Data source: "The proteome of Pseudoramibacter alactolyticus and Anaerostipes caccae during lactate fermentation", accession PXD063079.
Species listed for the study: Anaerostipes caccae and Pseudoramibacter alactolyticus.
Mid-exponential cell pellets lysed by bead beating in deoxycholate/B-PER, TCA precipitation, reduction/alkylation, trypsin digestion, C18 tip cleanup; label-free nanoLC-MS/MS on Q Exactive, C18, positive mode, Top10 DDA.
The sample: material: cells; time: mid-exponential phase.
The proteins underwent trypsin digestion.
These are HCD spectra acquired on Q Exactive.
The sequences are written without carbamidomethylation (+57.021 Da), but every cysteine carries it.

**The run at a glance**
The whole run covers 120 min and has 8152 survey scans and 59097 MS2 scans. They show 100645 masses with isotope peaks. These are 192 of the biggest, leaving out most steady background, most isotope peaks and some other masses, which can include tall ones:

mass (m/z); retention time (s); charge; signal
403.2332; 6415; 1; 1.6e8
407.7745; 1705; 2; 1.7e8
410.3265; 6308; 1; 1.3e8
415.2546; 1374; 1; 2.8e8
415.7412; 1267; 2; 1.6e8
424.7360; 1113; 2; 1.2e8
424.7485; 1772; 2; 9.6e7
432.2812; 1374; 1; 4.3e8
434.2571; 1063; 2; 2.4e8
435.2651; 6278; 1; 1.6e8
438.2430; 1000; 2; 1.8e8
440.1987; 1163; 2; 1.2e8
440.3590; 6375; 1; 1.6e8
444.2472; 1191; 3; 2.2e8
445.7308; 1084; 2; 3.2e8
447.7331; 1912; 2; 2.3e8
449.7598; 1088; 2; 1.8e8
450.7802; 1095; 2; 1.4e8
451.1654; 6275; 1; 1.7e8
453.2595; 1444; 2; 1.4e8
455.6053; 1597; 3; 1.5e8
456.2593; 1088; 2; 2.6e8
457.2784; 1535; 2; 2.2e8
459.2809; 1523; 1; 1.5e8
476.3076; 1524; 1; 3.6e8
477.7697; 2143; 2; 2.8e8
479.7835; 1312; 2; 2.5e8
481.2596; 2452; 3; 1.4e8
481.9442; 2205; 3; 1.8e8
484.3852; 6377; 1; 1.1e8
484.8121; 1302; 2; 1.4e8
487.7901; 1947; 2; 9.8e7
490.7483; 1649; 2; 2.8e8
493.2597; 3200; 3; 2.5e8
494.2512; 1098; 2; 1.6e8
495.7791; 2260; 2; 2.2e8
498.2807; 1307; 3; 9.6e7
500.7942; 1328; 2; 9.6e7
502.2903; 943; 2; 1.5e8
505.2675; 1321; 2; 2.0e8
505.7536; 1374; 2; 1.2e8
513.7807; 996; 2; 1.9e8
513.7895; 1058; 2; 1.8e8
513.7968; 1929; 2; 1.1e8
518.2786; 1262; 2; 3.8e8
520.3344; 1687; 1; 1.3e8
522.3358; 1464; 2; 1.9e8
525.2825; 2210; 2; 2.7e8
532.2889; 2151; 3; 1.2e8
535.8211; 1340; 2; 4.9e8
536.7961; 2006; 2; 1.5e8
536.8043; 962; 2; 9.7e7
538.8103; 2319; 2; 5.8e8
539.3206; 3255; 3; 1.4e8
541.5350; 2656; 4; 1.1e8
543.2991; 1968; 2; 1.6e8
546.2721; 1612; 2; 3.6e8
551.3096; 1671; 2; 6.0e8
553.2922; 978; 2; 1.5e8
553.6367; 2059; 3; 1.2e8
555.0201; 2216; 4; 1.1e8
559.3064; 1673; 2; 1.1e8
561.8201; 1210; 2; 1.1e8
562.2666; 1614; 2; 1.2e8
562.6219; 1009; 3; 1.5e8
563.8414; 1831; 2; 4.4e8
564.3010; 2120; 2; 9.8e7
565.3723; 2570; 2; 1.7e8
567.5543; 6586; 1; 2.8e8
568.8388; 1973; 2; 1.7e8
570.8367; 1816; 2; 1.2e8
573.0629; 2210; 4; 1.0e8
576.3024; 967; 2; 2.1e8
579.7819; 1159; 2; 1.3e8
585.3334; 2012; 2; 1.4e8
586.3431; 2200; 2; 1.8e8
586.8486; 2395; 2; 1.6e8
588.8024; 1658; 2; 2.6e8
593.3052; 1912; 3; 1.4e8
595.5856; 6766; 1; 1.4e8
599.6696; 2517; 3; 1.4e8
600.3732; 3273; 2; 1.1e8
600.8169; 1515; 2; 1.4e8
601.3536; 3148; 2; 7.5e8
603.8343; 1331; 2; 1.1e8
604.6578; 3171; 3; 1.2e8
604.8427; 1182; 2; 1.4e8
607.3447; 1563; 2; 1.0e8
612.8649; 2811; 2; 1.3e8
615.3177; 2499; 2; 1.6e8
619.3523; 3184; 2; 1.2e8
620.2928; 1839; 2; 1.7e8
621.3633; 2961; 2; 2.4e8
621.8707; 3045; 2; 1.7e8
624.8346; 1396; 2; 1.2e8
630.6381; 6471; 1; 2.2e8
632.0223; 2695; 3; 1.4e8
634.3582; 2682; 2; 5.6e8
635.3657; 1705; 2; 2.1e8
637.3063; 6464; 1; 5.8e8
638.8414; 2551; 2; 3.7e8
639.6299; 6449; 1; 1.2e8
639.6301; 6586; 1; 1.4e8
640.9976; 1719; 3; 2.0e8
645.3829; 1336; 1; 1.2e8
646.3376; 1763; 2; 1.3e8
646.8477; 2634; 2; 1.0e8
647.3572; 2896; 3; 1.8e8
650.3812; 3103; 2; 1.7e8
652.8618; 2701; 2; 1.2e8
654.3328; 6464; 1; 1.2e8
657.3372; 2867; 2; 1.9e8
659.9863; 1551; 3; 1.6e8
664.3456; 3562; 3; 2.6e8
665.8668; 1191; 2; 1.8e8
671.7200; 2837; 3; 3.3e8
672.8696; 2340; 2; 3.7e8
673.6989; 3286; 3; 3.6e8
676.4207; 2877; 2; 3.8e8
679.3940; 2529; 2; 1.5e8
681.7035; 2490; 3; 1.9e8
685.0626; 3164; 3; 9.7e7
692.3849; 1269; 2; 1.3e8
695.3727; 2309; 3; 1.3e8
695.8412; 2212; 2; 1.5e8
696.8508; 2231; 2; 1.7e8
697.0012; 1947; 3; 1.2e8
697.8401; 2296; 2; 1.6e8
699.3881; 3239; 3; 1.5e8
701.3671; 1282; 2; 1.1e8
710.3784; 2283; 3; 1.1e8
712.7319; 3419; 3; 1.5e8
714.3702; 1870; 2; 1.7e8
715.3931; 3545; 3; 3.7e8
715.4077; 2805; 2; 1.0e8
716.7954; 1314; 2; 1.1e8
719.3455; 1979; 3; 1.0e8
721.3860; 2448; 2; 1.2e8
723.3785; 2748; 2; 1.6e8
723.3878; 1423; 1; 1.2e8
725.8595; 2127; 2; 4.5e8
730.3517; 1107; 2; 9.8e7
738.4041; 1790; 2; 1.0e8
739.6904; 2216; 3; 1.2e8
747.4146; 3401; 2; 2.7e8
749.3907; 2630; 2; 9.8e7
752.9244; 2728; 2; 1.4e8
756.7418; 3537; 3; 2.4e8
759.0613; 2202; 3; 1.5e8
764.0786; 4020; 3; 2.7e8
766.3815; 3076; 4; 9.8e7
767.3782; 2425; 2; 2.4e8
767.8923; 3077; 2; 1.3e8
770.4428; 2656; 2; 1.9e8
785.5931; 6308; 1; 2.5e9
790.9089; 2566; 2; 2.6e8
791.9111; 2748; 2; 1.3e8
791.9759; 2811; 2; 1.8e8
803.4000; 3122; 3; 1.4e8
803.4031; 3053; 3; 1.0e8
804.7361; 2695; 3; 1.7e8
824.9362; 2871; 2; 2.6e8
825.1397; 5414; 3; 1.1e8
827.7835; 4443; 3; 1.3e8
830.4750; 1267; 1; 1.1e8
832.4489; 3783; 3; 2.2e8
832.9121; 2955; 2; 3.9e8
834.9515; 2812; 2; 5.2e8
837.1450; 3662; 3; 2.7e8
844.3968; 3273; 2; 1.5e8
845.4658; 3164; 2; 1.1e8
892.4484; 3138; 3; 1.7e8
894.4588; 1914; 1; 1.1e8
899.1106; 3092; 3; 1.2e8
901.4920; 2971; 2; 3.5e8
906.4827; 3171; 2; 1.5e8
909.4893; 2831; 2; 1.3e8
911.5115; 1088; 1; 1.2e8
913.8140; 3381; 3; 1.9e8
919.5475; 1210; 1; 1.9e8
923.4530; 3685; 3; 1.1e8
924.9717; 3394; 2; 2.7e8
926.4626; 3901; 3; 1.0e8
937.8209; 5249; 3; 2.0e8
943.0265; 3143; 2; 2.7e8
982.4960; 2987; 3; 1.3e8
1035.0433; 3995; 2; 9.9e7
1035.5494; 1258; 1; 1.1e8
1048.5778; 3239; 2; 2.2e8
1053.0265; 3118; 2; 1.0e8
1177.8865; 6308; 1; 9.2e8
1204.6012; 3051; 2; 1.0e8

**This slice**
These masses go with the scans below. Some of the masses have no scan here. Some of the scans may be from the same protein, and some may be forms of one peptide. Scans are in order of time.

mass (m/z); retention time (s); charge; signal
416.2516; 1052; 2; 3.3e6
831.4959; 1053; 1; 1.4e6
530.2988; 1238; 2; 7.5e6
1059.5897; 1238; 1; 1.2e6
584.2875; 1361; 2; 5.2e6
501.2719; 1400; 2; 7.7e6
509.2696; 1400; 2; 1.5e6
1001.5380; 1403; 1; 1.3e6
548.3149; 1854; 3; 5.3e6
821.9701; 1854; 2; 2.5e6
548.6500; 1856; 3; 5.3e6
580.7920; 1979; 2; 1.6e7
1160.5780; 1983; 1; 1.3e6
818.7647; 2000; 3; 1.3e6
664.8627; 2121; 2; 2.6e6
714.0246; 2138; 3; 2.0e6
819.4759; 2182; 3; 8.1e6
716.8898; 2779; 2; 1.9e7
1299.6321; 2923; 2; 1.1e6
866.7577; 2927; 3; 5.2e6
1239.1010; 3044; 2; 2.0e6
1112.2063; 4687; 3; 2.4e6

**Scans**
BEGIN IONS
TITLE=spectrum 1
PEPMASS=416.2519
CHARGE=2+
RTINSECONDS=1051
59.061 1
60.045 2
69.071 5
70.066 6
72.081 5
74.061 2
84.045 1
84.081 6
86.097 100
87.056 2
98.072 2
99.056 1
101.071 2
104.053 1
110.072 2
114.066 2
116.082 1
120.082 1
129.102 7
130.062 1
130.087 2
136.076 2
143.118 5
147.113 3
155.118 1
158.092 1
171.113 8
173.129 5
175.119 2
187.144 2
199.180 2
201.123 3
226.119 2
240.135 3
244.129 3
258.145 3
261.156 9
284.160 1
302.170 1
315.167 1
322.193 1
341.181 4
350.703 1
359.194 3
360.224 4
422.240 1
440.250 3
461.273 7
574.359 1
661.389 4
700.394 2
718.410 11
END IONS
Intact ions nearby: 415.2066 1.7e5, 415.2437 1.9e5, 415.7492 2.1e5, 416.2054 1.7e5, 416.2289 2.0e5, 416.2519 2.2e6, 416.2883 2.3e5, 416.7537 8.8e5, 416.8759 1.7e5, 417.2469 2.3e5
Annotated peaks: {"Imm-S": 60.05, "Imm-V": 72.08, "Imm-T": 74.06, "Imm-K-17": 84.08, "Imm-L/I": 86.10, "Imm-N": 87.06, "y1-18": 129.10, "y1-17": 130.09, "a2": 143.12, "y1": 147.11, "b2": 171.11, "internal SI-28": 173.13, "internal SI": 201.12, "b3-18": 240.14, "y2-17": 244.13, "b3": 258.15, "y2": 261.16, "internal SIT-18": 284.16, "internal SIT": 302.17, "internal TVN": 315.17, "y6-18(2+)": 322.19, "y7-18(2+)": 350.70, "internal GSIT": 359.19, "y3": 360.22, "y4": 461.27, "y5": 574.36, "y6": 661.39, "y7-18": 700.39, "y7": 718.41}
Sequence: IGSITVNK 0.99

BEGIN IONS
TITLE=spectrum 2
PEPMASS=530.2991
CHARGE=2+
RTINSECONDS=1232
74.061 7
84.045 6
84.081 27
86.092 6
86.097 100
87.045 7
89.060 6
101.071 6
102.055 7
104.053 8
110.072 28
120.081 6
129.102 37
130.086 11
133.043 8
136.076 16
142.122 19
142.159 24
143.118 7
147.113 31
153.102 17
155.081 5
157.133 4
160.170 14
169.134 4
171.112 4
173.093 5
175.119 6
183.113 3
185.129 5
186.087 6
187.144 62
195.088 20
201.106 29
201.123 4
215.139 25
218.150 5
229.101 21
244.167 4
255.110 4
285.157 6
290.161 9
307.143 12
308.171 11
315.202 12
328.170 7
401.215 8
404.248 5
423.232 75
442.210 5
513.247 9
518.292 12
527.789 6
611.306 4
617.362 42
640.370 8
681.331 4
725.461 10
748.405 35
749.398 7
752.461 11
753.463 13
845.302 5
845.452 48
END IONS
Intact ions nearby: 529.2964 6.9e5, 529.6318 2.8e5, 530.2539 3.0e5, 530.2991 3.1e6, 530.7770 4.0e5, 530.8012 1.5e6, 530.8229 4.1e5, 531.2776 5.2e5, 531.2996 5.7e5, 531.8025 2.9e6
Annotated peaks: {"Imm-T": 74.06, "Imm-K-17": 84.08, "Imm-L/I": 86.10, "Imm-M": 104.05, "y1-18": 129.10, "y1-17": 130.09, "y1": 147.11, "internal NA": 186.09, "a2": 187.14, "internal PM-28": 201.11, "b2": 215.14, "internal PM": 229.10, "internal VNA": 285.16, "y3-18": 315.20, "internal PMV": 328.17, "y4": 404.25, "y8(2+)": 423.23, "internal PMVN": 442.21, "internal PMVNA": 513.25, "y5": 518.29, "y6": 617.36, "y7": 748.41, "y8": 845.45}
Sequence: ITPMVNASVK 0.99

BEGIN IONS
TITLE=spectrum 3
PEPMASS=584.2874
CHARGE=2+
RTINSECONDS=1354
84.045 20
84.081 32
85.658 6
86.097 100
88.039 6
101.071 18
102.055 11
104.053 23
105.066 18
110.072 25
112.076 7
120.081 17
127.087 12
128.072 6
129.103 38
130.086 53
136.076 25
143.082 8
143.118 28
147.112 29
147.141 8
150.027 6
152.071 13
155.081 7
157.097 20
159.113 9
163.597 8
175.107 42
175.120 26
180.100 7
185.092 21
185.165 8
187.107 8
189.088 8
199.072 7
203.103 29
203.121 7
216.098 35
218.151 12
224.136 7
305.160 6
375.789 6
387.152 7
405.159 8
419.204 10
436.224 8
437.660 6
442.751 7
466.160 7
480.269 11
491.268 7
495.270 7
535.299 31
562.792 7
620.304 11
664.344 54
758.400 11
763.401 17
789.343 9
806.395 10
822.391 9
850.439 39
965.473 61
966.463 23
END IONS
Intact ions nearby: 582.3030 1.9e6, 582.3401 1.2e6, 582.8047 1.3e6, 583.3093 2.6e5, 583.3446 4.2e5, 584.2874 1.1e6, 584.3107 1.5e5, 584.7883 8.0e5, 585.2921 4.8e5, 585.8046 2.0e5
Annotated peaks: {"Imm-E-18": 84.05, "Imm-D": 88.04, "Imm-E": 102.06, "Imm-F": 120.08, "a2": 175.11, "y1": 175.12, "b2-18": 185.09, "b2": 203.10, "y2-17": 305.16, "b4-18": 387.15, "b4": 405.16, "y3-17": 419.20, "y3": 436.22, "y4": 535.30, "y5": 664.34, "y6": 763.40, "y7": 850.44, "y8": 965.47}
Sequence: TTDSVEVNFR 0.99

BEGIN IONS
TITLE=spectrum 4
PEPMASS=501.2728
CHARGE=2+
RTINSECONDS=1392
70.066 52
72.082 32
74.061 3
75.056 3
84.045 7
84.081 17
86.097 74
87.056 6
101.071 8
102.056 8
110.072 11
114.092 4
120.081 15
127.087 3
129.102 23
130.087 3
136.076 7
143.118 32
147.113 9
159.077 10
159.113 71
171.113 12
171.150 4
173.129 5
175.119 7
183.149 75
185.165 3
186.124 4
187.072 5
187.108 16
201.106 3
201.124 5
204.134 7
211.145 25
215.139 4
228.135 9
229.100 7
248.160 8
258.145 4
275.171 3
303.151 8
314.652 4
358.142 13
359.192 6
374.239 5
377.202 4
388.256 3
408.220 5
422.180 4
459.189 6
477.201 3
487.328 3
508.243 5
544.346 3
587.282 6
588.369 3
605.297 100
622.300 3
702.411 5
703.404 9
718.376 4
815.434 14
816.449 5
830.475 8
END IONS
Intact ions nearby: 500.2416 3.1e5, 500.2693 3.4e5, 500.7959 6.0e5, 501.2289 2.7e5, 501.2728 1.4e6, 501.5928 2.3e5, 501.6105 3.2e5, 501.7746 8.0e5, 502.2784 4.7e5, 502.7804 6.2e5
Annotated peaks: {"Imm-P": 70.07, "Imm-V": 72.08, "Imm-T": 74.06, "Imm-E-18": 84.05, "Imm-K-17": 84.08, "Imm-L/I": 86.10, "Imm-E": 102.06, "y1-18": 129.10, "y1-17": 130.09, "y1": 147.11, "a2": 159.11, "internal PI-28": 183.15, "b2": 187.11, "internal PM-28": 201.11, "internal PI": 211.15, "internal PM": 229.10, "y2": 248.16, "y5(2+)": 303.15, "internal PME": 358.14, "y3-18": 359.19, "y3": 377.20, "y7(2+)": 408.22, "internal PMET": 459.19, "y4": 508.24, "y5-18": 587.28, "y5": 605.30, "y6": 718.38, "y7": 815.43}
Sequence: SVPIPMETK 0.99
Likely co-fragmented peptide: GIGASAGIGIGK (2+), giving b2 171.11, y2 204.13, b3 228.14, y4 374.24, y6 544.35, y8 702.41, y10 830.48

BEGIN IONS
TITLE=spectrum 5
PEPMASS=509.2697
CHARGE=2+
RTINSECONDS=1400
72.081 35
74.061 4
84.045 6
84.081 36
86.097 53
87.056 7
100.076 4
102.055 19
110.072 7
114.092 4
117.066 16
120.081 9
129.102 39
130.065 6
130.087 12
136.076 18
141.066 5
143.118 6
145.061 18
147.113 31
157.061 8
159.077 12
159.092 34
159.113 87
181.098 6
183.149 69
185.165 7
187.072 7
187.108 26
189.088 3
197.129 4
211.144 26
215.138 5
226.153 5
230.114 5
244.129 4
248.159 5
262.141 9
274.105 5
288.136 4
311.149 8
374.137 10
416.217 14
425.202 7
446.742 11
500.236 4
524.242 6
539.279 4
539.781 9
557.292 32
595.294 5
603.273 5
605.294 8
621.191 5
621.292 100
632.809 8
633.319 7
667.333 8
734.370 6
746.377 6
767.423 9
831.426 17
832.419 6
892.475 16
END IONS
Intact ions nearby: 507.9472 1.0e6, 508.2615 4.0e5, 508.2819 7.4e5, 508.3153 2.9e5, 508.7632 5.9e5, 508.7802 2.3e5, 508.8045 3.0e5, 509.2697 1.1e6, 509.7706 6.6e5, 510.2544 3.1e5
Compared with scan 4, this peptide measures about 15.99 Da heavier. The peaks in common include that scan's b2, y1 and y2. Shifted by that mass, divided by the ion's charge: that scan's y4 to 524.24, y5 to 621.29, y5(2+) to 311.15, y6 to 734.37, y7 to 831.43.
Annotated peaks: {"Imm-V": 72.08, "Imm-T": 74.06, "Imm-E-18": 84.05, "Imm-K-17": 84.08, "Imm-L/I": 86.10, "Imm-E": 102.06, "y1-18": 129.10, "y1-17": 130.09, "y1": 147.11, "a2": 159.11, "internal PI-28": 183.15, "b2": 187.11, "internal VP": 197.13, "internal PI": 211.14, "y2": 248.16, "y5(2+)": 311.15, "internal PM(ox)E": 374.14, "y7(2+)": 416.22, "y4": 524.24, "y5-64": 557.29, "y5-18": 603.27, "y5": 621.29, "y6": 734.37, "y7-64": 767.42, "y7": 831.43}
Sequence: SVPIPM(ox)ETK 0.99

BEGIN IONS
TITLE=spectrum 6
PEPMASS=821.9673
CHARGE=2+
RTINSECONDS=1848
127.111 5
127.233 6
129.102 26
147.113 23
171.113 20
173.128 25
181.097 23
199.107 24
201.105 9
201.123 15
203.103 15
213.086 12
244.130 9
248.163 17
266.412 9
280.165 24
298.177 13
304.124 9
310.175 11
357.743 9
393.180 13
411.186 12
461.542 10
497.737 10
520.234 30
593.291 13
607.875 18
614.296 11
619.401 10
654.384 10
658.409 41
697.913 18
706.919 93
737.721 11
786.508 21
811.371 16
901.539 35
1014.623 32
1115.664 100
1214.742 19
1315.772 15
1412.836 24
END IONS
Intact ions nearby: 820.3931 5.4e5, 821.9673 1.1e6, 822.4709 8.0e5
Annotated peaks: {"y1-18": 129.10, "y1": 147.11, "internal TP-28": 171.11, "internal TV-28": 173.13, "internal TP-18": 181.10, "internal TP": 199.11, "internal TV": 201.12, "a2": 203.10, "b2-18": 213.09, "internal DK": 244.13, "y2": 248.16, "internal PTV-18": 280.17, "internal PTV": 298.18, "b4-18": 411.19, "y11(2+)": 607.88, "y6": 658.41, "y13-18(2+)": 697.91, "y13(2+)": 706.92, "y7": 786.51, "y8": 901.54, "y9": 1014.62, "y10": 1115.66, "y11": 1214.74, "y12": 1315.77, "y13": 1412.84}
Sequence: ETPTVTIDKPISLTK 0.99

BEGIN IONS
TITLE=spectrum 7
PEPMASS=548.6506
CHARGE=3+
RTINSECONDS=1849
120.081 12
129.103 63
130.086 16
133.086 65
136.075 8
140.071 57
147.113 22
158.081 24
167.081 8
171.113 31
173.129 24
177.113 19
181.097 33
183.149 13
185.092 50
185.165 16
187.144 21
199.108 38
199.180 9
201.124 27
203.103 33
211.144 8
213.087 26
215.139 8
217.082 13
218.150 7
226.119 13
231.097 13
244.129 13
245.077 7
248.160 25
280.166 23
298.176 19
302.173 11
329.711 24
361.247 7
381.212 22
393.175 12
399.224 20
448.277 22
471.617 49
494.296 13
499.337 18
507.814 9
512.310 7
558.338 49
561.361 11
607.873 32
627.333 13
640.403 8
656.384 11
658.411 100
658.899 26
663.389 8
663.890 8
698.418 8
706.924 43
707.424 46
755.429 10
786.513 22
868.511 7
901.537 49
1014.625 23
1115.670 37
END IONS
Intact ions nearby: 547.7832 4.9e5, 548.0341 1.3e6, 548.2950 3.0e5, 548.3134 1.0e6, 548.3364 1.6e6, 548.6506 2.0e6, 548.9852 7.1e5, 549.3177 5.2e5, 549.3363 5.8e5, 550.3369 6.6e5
Annotated peaks: {"y1-18": 129.10, "y1-17": 130.09, "y1": 147.11, "a2": 203.10, "b2-18": 213.09, "b2": 231.10, "y2": 248.16, "internal PTV-18": 280.17, "internal PTV": 298.18, "internal TVT": 302.17, "y6(2+)": 329.71, "y3": 361.25, "internal TPTV": 399.22, "y4": 448.28, "y13(3+)": 471.62, "y9(2+)": 507.81, "internal PTVTI": 512.31, "y10(2+)": 558.34, "y5": 561.36, "y11(2+)": 607.87, "internal PTVTID": 627.33, "y6-18": 640.40, "y6": 658.41, "y13(2+)": 706.92, "y13(2+) iso1": 707.42, "y7": 786.51, "y8": 901.54, "y9": 1014.63, "y10": 1115.67}
Sequence: ETPTVTIDKPISLTK via the M+1 peak 0.99

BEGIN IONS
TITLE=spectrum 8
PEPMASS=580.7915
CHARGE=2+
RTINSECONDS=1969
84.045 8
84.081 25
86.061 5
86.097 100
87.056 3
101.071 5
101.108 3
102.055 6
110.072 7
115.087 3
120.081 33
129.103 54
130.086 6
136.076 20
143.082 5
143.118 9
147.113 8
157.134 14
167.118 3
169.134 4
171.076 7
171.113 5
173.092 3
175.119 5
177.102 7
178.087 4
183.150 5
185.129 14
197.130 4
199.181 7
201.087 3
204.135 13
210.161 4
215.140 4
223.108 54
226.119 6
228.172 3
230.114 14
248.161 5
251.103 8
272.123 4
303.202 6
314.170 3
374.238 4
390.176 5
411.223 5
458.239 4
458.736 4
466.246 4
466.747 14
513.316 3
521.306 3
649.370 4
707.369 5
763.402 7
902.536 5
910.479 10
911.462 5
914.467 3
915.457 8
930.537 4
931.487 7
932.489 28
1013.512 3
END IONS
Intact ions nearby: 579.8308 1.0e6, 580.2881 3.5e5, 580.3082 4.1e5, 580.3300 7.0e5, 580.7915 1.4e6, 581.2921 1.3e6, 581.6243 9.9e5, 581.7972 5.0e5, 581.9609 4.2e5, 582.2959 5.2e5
Annotated peaks: {"Imm-Q-17": 84.05, "Imm-K-17": 84.08, "Imm-N": 87.06, "Imm-Q": 101.07, "Imm-K": 101.11, "Imm-F": 120.08, "y1-18": 129.10, "y1-17": 130.09, "Imm-Y": 136.08, "y1": 147.11, "y2": 204.14, "a2": 223.11, "b2": 251.10, "y3": 303.20, "y4": 374.24, "internal FNQ": 390.18, "y5": 521.31, "y6": 649.37, "y7": 763.40, "y8": 910.48}
Sequence: SYFNQFAVGK 0.99

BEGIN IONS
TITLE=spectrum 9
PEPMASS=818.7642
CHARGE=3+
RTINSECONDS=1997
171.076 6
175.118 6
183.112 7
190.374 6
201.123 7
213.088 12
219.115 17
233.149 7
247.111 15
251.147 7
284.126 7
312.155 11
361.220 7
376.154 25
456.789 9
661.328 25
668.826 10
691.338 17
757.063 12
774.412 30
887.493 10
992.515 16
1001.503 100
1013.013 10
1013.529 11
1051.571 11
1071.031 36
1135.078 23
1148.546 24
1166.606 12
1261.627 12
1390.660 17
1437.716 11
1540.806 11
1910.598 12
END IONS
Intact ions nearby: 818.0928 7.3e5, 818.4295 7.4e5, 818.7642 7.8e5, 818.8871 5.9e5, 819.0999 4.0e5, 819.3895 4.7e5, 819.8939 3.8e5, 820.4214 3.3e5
Annotated peaks: {"y1": 175.12, "y3": 361.22, "y6": 661.33, "y7": 774.41, "y8": 887.49, "y19(2+)": 1013.01, "y10-17": 1148.55, "y13": 1437.72}
Sequence: AIKN(deam)GSQTLTSGKDYILGNESVR via the M+2 peak 0.90

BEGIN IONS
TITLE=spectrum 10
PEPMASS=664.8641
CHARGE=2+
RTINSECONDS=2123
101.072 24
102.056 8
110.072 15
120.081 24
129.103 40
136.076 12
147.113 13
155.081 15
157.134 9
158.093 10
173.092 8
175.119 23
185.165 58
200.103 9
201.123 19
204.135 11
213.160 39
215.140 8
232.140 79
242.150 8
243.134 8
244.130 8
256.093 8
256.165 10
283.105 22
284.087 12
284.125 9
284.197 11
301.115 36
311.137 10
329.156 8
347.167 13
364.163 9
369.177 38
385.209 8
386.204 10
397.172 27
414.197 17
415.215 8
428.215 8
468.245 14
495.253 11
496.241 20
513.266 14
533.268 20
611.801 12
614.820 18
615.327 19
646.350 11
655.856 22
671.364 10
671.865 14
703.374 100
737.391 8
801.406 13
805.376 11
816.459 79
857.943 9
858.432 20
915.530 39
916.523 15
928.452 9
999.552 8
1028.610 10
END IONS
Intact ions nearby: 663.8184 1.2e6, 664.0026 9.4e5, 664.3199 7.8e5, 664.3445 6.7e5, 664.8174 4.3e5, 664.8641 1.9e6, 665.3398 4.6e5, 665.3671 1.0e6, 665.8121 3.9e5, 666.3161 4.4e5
Annotated peaks: {"a1": 101.07, "a2": 158.09, "y1": 175.12, "internal IV-28": 185.17, "internal IV": 213.16, "y2": 232.14, "b3-18": 283.11, "b3-17": 284.09, "internal IGI": 284.20, "b3": 301.12, "y3-18": 329.16, "y3": 347.17, "internal GDIV": 385.21, "a4": 386.20, "b4-17": 397.17, "b4": 414.20, "b5-18": 495.25, "b5-17": 496.24, "b5": 513.27, "y5": 533.27, "y6": 646.35, "precursor-18(2+)": 655.86, "y7": 703.37, "y8": 816.46, "y9": 915.53, "y10": 1028.61}
Sequence: QGDIVIGIVSN(deam)GR 0.99

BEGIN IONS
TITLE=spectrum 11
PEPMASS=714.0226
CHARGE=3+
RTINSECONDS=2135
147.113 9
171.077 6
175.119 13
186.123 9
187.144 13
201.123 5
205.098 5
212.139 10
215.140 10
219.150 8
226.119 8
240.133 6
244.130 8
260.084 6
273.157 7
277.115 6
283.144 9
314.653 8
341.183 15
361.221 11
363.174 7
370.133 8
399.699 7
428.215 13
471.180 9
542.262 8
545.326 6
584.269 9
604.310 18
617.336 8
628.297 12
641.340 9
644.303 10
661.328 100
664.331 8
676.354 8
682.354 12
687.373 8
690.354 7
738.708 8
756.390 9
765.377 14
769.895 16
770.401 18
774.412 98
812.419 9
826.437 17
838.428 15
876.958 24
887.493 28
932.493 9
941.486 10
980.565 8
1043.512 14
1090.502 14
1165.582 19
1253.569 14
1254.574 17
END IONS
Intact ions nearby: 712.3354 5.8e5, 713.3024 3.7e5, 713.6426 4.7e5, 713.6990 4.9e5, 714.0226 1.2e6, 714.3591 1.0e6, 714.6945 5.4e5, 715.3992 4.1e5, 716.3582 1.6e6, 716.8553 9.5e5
Annotated peaks: {"y1": 175.12, "internal GK": 186.12, "internal TL-28": 187.14, "internal TL": 215.14, "internal KD": 244.13, "b3": 260.08, "internal SGK": 273.16, "y3": 361.22, "b4-18": 370.13, "b5-18": 471.18, "b6-18": 584.27, "y5": 604.31, "y6-17": 644.30, "y6": 661.33, "y7-18": 756.39, "y14(2+)": 769.90, "y14(2+) iso1": 770.40, "y7": 774.41, "y15(2+)": 826.44, "y16(2+)": 876.96, "y8": 887.49, "b11": 1090.50, "y10": 1165.58, "b12": 1253.57, "b12 iso1": 1254.57}
Sequence: N(deam)GSQTLTSGKDYILGNESVR 0.95

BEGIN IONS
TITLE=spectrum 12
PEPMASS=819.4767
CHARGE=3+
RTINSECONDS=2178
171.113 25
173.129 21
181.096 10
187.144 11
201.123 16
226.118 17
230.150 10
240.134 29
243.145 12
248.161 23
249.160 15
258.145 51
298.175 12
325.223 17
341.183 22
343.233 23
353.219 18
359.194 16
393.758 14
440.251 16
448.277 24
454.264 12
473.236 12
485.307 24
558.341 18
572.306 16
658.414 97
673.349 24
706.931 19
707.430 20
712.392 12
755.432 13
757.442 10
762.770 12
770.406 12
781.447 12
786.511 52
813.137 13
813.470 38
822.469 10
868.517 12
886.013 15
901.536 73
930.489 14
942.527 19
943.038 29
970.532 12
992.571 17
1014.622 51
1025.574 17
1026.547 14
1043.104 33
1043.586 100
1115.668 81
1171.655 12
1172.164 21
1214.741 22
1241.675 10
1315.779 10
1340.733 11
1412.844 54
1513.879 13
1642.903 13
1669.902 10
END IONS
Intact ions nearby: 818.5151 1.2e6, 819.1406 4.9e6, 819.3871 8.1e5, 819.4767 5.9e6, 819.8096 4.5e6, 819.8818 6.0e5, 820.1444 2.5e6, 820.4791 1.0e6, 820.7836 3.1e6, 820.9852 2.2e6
Annotated peaks: {"b2": 171.11, "internal SI-28": 173.13, "internal SI": 201.12, "a3": 230.15, "b3-18": 240.13, "internal NK": 243.15, "y2": 248.16, "b3": 258.15, "internal PTV": 298.18, "internal DKP": 341.18, "y3-18": 343.23, "b4-18": 353.22, "internal KET": 359.19, "y7(2+)": 393.76, "y4": 448.28, "b5-18": 454.26, "internal NKET": 473.24, "y10(2+)": 558.34, "y6": 658.41, "y13(2+)": 706.93, "y13(2+) iso1": 707.43, "b14-18(2+)": 712.39, "y14(2+)": 757.44, "y22(3+)": 781.45, "y7": 786.51, "precursor-18(3+)": 813.14, "precursor-18(3+) iso1": 813.47, "y16(2+)": 886.01, "y8": 901.54, "b9": 942.53, "y17(2+)": 943.04, "y18(2+)": 992.57, "y9": 1014.62, "b10-18": 1025.57, "b10-17": 1026.55, "y19(2+)": 1043.10, "b10": 1043.59, "y10": 1115.67, "y22(2+)": 1171.66, "y22(2+) iso1": 1172.16, "y11": 1214.74, "b12": 1241.68, "y12": 1315.78, "b13": 1340.73, "y13": 1412.84, "y14": 1513.88, "b16": 1669.90}
Sequence: IGSITVNKETPTVTIDKPISLTK via the M+1 peak 0.99

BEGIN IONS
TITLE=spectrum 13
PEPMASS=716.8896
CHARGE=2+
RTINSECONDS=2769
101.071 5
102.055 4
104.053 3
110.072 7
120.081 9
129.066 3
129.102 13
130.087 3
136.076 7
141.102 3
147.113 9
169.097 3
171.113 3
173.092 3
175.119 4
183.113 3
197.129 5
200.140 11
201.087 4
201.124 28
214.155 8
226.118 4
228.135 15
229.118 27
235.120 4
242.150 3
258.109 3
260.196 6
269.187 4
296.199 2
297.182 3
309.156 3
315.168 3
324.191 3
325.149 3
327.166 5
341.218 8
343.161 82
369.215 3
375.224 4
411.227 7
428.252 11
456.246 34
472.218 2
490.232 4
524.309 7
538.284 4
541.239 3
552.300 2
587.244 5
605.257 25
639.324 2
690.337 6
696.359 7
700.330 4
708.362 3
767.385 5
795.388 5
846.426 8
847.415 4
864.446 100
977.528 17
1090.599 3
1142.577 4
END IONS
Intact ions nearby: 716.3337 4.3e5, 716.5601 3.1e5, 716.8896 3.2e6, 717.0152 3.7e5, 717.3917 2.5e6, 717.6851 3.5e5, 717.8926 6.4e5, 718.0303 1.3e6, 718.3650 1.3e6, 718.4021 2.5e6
Annotated peaks: {"internal AG-28": 101.07, "internal AG": 129.07, "y1-18": 129.10, "y1-17": 130.09, "Imm-Y": 136.08, "internal PA-28": 141.10, "y1": 147.11, "internal PA": 169.10, "internal LN-28": 200.14, "a2": 201.12, "internal PAG": 226.12, "internal LN": 228.14, "b2": 229.12, "y2": 260.20, "a3": 315.17, "b3-18": 325.15, "internal PAGT": 327.17, "internal LNL": 341.22, "b3": 343.16, "y3": 375.22, "a4": 428.25, "b4": 456.25, "internal PAGTY": 490.23, "y4": 538.28, "b5-17": 552.30, "internal PAGTYD": 605.26, "y6": 696.36, "y7": 767.39, "y8-18": 846.43, "y8-17": 847.42, "y8": 864.45, "y9": 977.53, "y10": 1090.60}
Sequence: DLNLLPAGTYDIK 0.99

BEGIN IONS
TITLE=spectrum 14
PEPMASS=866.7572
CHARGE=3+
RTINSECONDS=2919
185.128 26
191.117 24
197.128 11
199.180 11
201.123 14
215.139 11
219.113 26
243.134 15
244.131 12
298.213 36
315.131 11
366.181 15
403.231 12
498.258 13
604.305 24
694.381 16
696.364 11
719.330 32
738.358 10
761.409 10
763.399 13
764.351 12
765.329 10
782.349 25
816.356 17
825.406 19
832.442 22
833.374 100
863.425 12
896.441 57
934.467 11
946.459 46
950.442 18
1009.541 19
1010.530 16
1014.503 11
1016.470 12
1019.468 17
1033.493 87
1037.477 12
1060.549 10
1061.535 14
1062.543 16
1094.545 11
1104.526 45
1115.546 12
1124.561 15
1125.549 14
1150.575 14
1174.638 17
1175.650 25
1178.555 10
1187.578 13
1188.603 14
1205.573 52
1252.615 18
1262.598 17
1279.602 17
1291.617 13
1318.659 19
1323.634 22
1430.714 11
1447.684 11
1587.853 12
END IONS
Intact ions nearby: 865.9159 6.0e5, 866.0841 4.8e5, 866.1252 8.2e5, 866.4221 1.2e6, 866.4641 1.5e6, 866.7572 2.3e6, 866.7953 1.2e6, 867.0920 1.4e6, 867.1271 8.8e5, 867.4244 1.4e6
Annotated peaks: {"a2": 191.12, "internal LT-18": 197.13, "y2-17": 201.12, "internal LT": 215.14, "b2": 219.11, "internal LE": 243.13, "b3": 366.18, "y4": 403.23, "internal PASLE": 498.26, "y6": 604.31, "y7": 719.33, "b7-17": 765.33, "b7": 782.35, "y8-17": 816.36, "y8": 833.37, "y9": 946.46, "b9": 950.44, "y10-17": 1016.47, "b10-18": 1019.47, "y10": 1033.49, "b10": 1037.48, "y11": 1104.53, "y12-18": 1187.58, "y12": 1205.57, "b12": 1279.60, "y13": 1318.66, "y14": 1447.68}
Sequence: AFFSNTNPASLELTASINDNSNAAK via the M+1 peak 0.99

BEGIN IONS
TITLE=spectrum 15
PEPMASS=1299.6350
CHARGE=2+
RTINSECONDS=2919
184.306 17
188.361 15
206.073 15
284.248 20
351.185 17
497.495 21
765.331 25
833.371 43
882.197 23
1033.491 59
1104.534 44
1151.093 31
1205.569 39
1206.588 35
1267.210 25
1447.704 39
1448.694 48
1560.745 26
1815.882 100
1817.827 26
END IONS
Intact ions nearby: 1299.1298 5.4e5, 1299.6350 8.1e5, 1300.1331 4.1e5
Annotated peaks: {"b7-17": 765.33, "y8": 833.37, "y10": 1033.49, "y11": 1104.53, "y12": 1205.57, "y14": 1447.70, "y18": 1815.88}
Sequence: AFFSNTNPASLELTASINDNSNAAK via the M+1 peak 0.85 or something else 0.15

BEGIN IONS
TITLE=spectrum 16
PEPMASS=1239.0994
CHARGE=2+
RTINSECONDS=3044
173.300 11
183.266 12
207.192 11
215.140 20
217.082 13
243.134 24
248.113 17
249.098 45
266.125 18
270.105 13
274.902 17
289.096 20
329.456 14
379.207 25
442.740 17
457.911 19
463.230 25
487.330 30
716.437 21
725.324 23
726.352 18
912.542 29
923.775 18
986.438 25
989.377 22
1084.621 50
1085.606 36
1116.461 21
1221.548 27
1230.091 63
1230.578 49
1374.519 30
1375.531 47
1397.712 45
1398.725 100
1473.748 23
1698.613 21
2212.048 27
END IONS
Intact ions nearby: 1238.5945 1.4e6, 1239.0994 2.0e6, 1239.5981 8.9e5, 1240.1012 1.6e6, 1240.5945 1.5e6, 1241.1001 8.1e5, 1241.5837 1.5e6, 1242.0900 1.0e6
Annotated peaks: {"b2-18": 248.11, "b2-17": 249.10, "b2": 266.13, "b3": 379.21, "b4-17": 463.23, "y4": 487.33, "b6-17": 725.32, "b8-18": 986.44, "y9": 1084.62, "b9-17": 1116.46, "precursor-17(2+)": 1230.09, "b12-17": 1375.53}
Sequence: QHLTFDFDEGSDPICQVNIIK via the M+1 peak 0.55 or something else 0.45

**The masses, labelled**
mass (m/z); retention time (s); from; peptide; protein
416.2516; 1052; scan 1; IGSITVNK; Repeat protein (B0MDQ0)
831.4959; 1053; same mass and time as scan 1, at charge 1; IGSITVNK; Repeat protein (B0MDQ0)
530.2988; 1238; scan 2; ITPMVNASVK; Repeat protein (B0MDQ0)
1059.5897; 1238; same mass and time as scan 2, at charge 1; ITPMVNASVK; Repeat protein (B0MDQ0)
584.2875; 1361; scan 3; TTDSVEVNFR; Repeat protein (B0MDQ0)
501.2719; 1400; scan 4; SVPIPMETK; Repeat protein (B0MDQ0)
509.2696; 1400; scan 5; SVPIPM(ox)ETK; Repeat protein (B0MDQ0)
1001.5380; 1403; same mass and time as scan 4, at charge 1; SVPIPMETK; Repeat protein (B0MDQ0)
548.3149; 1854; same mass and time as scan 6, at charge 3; ETPTVTIDKPISLTK; Repeat protein (B0MDQ0)
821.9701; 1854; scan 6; ETPTVTIDKPISLTK; Repeat protein (B0MDQ0)
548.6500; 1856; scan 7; ETPTVTIDKPISLTK via the M+1 peak; Repeat protein (B0MDQ0)
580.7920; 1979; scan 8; SYFNQFAVGK; Repeat protein (B0MDQ0)
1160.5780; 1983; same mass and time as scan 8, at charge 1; SYFNQFAVGK; Repeat protein (B0MDQ0)
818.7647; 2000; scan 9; AIKN(deam)GSQTLTSGKDYILGNESVR via the M+2 peak; Repeat protein (B0MDQ0)
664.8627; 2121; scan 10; QGDIVIGIVSN(deam)GR; Repeat protein (B0MDQ0)
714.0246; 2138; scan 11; N(deam)GSQTLTSGKDYILGNESVR; Repeat protein (B0MDQ0)
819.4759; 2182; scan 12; IGSITVNKETPTVTIDKPISLTK via the M+1 peak; Repeat protein (B0MDQ0)
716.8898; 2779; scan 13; DLNLLPAGTYDIK; Repeat protein (B0MDQ0)
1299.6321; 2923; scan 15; AFFSNTNPASLELTASINDNSNAAK via the M+1 peak; Repeat protein (B0MDQ0)
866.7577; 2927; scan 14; AFFSNTNPASLELTASINDNSNAAK via the M+1 peak; Repeat protein (B0MDQ0)
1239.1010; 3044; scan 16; QHLTFDFDEGSDPICQVNIIK via the M+1 peak (uncertain); Repeat protein (B0MDQ0), if the peptide is right
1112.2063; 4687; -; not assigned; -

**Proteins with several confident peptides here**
- Scans 1, 2, 3, 4, 5, 6, 7, 8, 9, 10, 11, 12, 13, 14 and 15: 12 peptides of Repeat protein (ANACAC_01693, B0MDQ0, Anaerostipes caccae). These scans cover residues 102-120, 125-137, 153-175, 194-218, 273-282, 292-304, 308-330 and 334-343 of its 542 residues. Scan 16 may belong here too.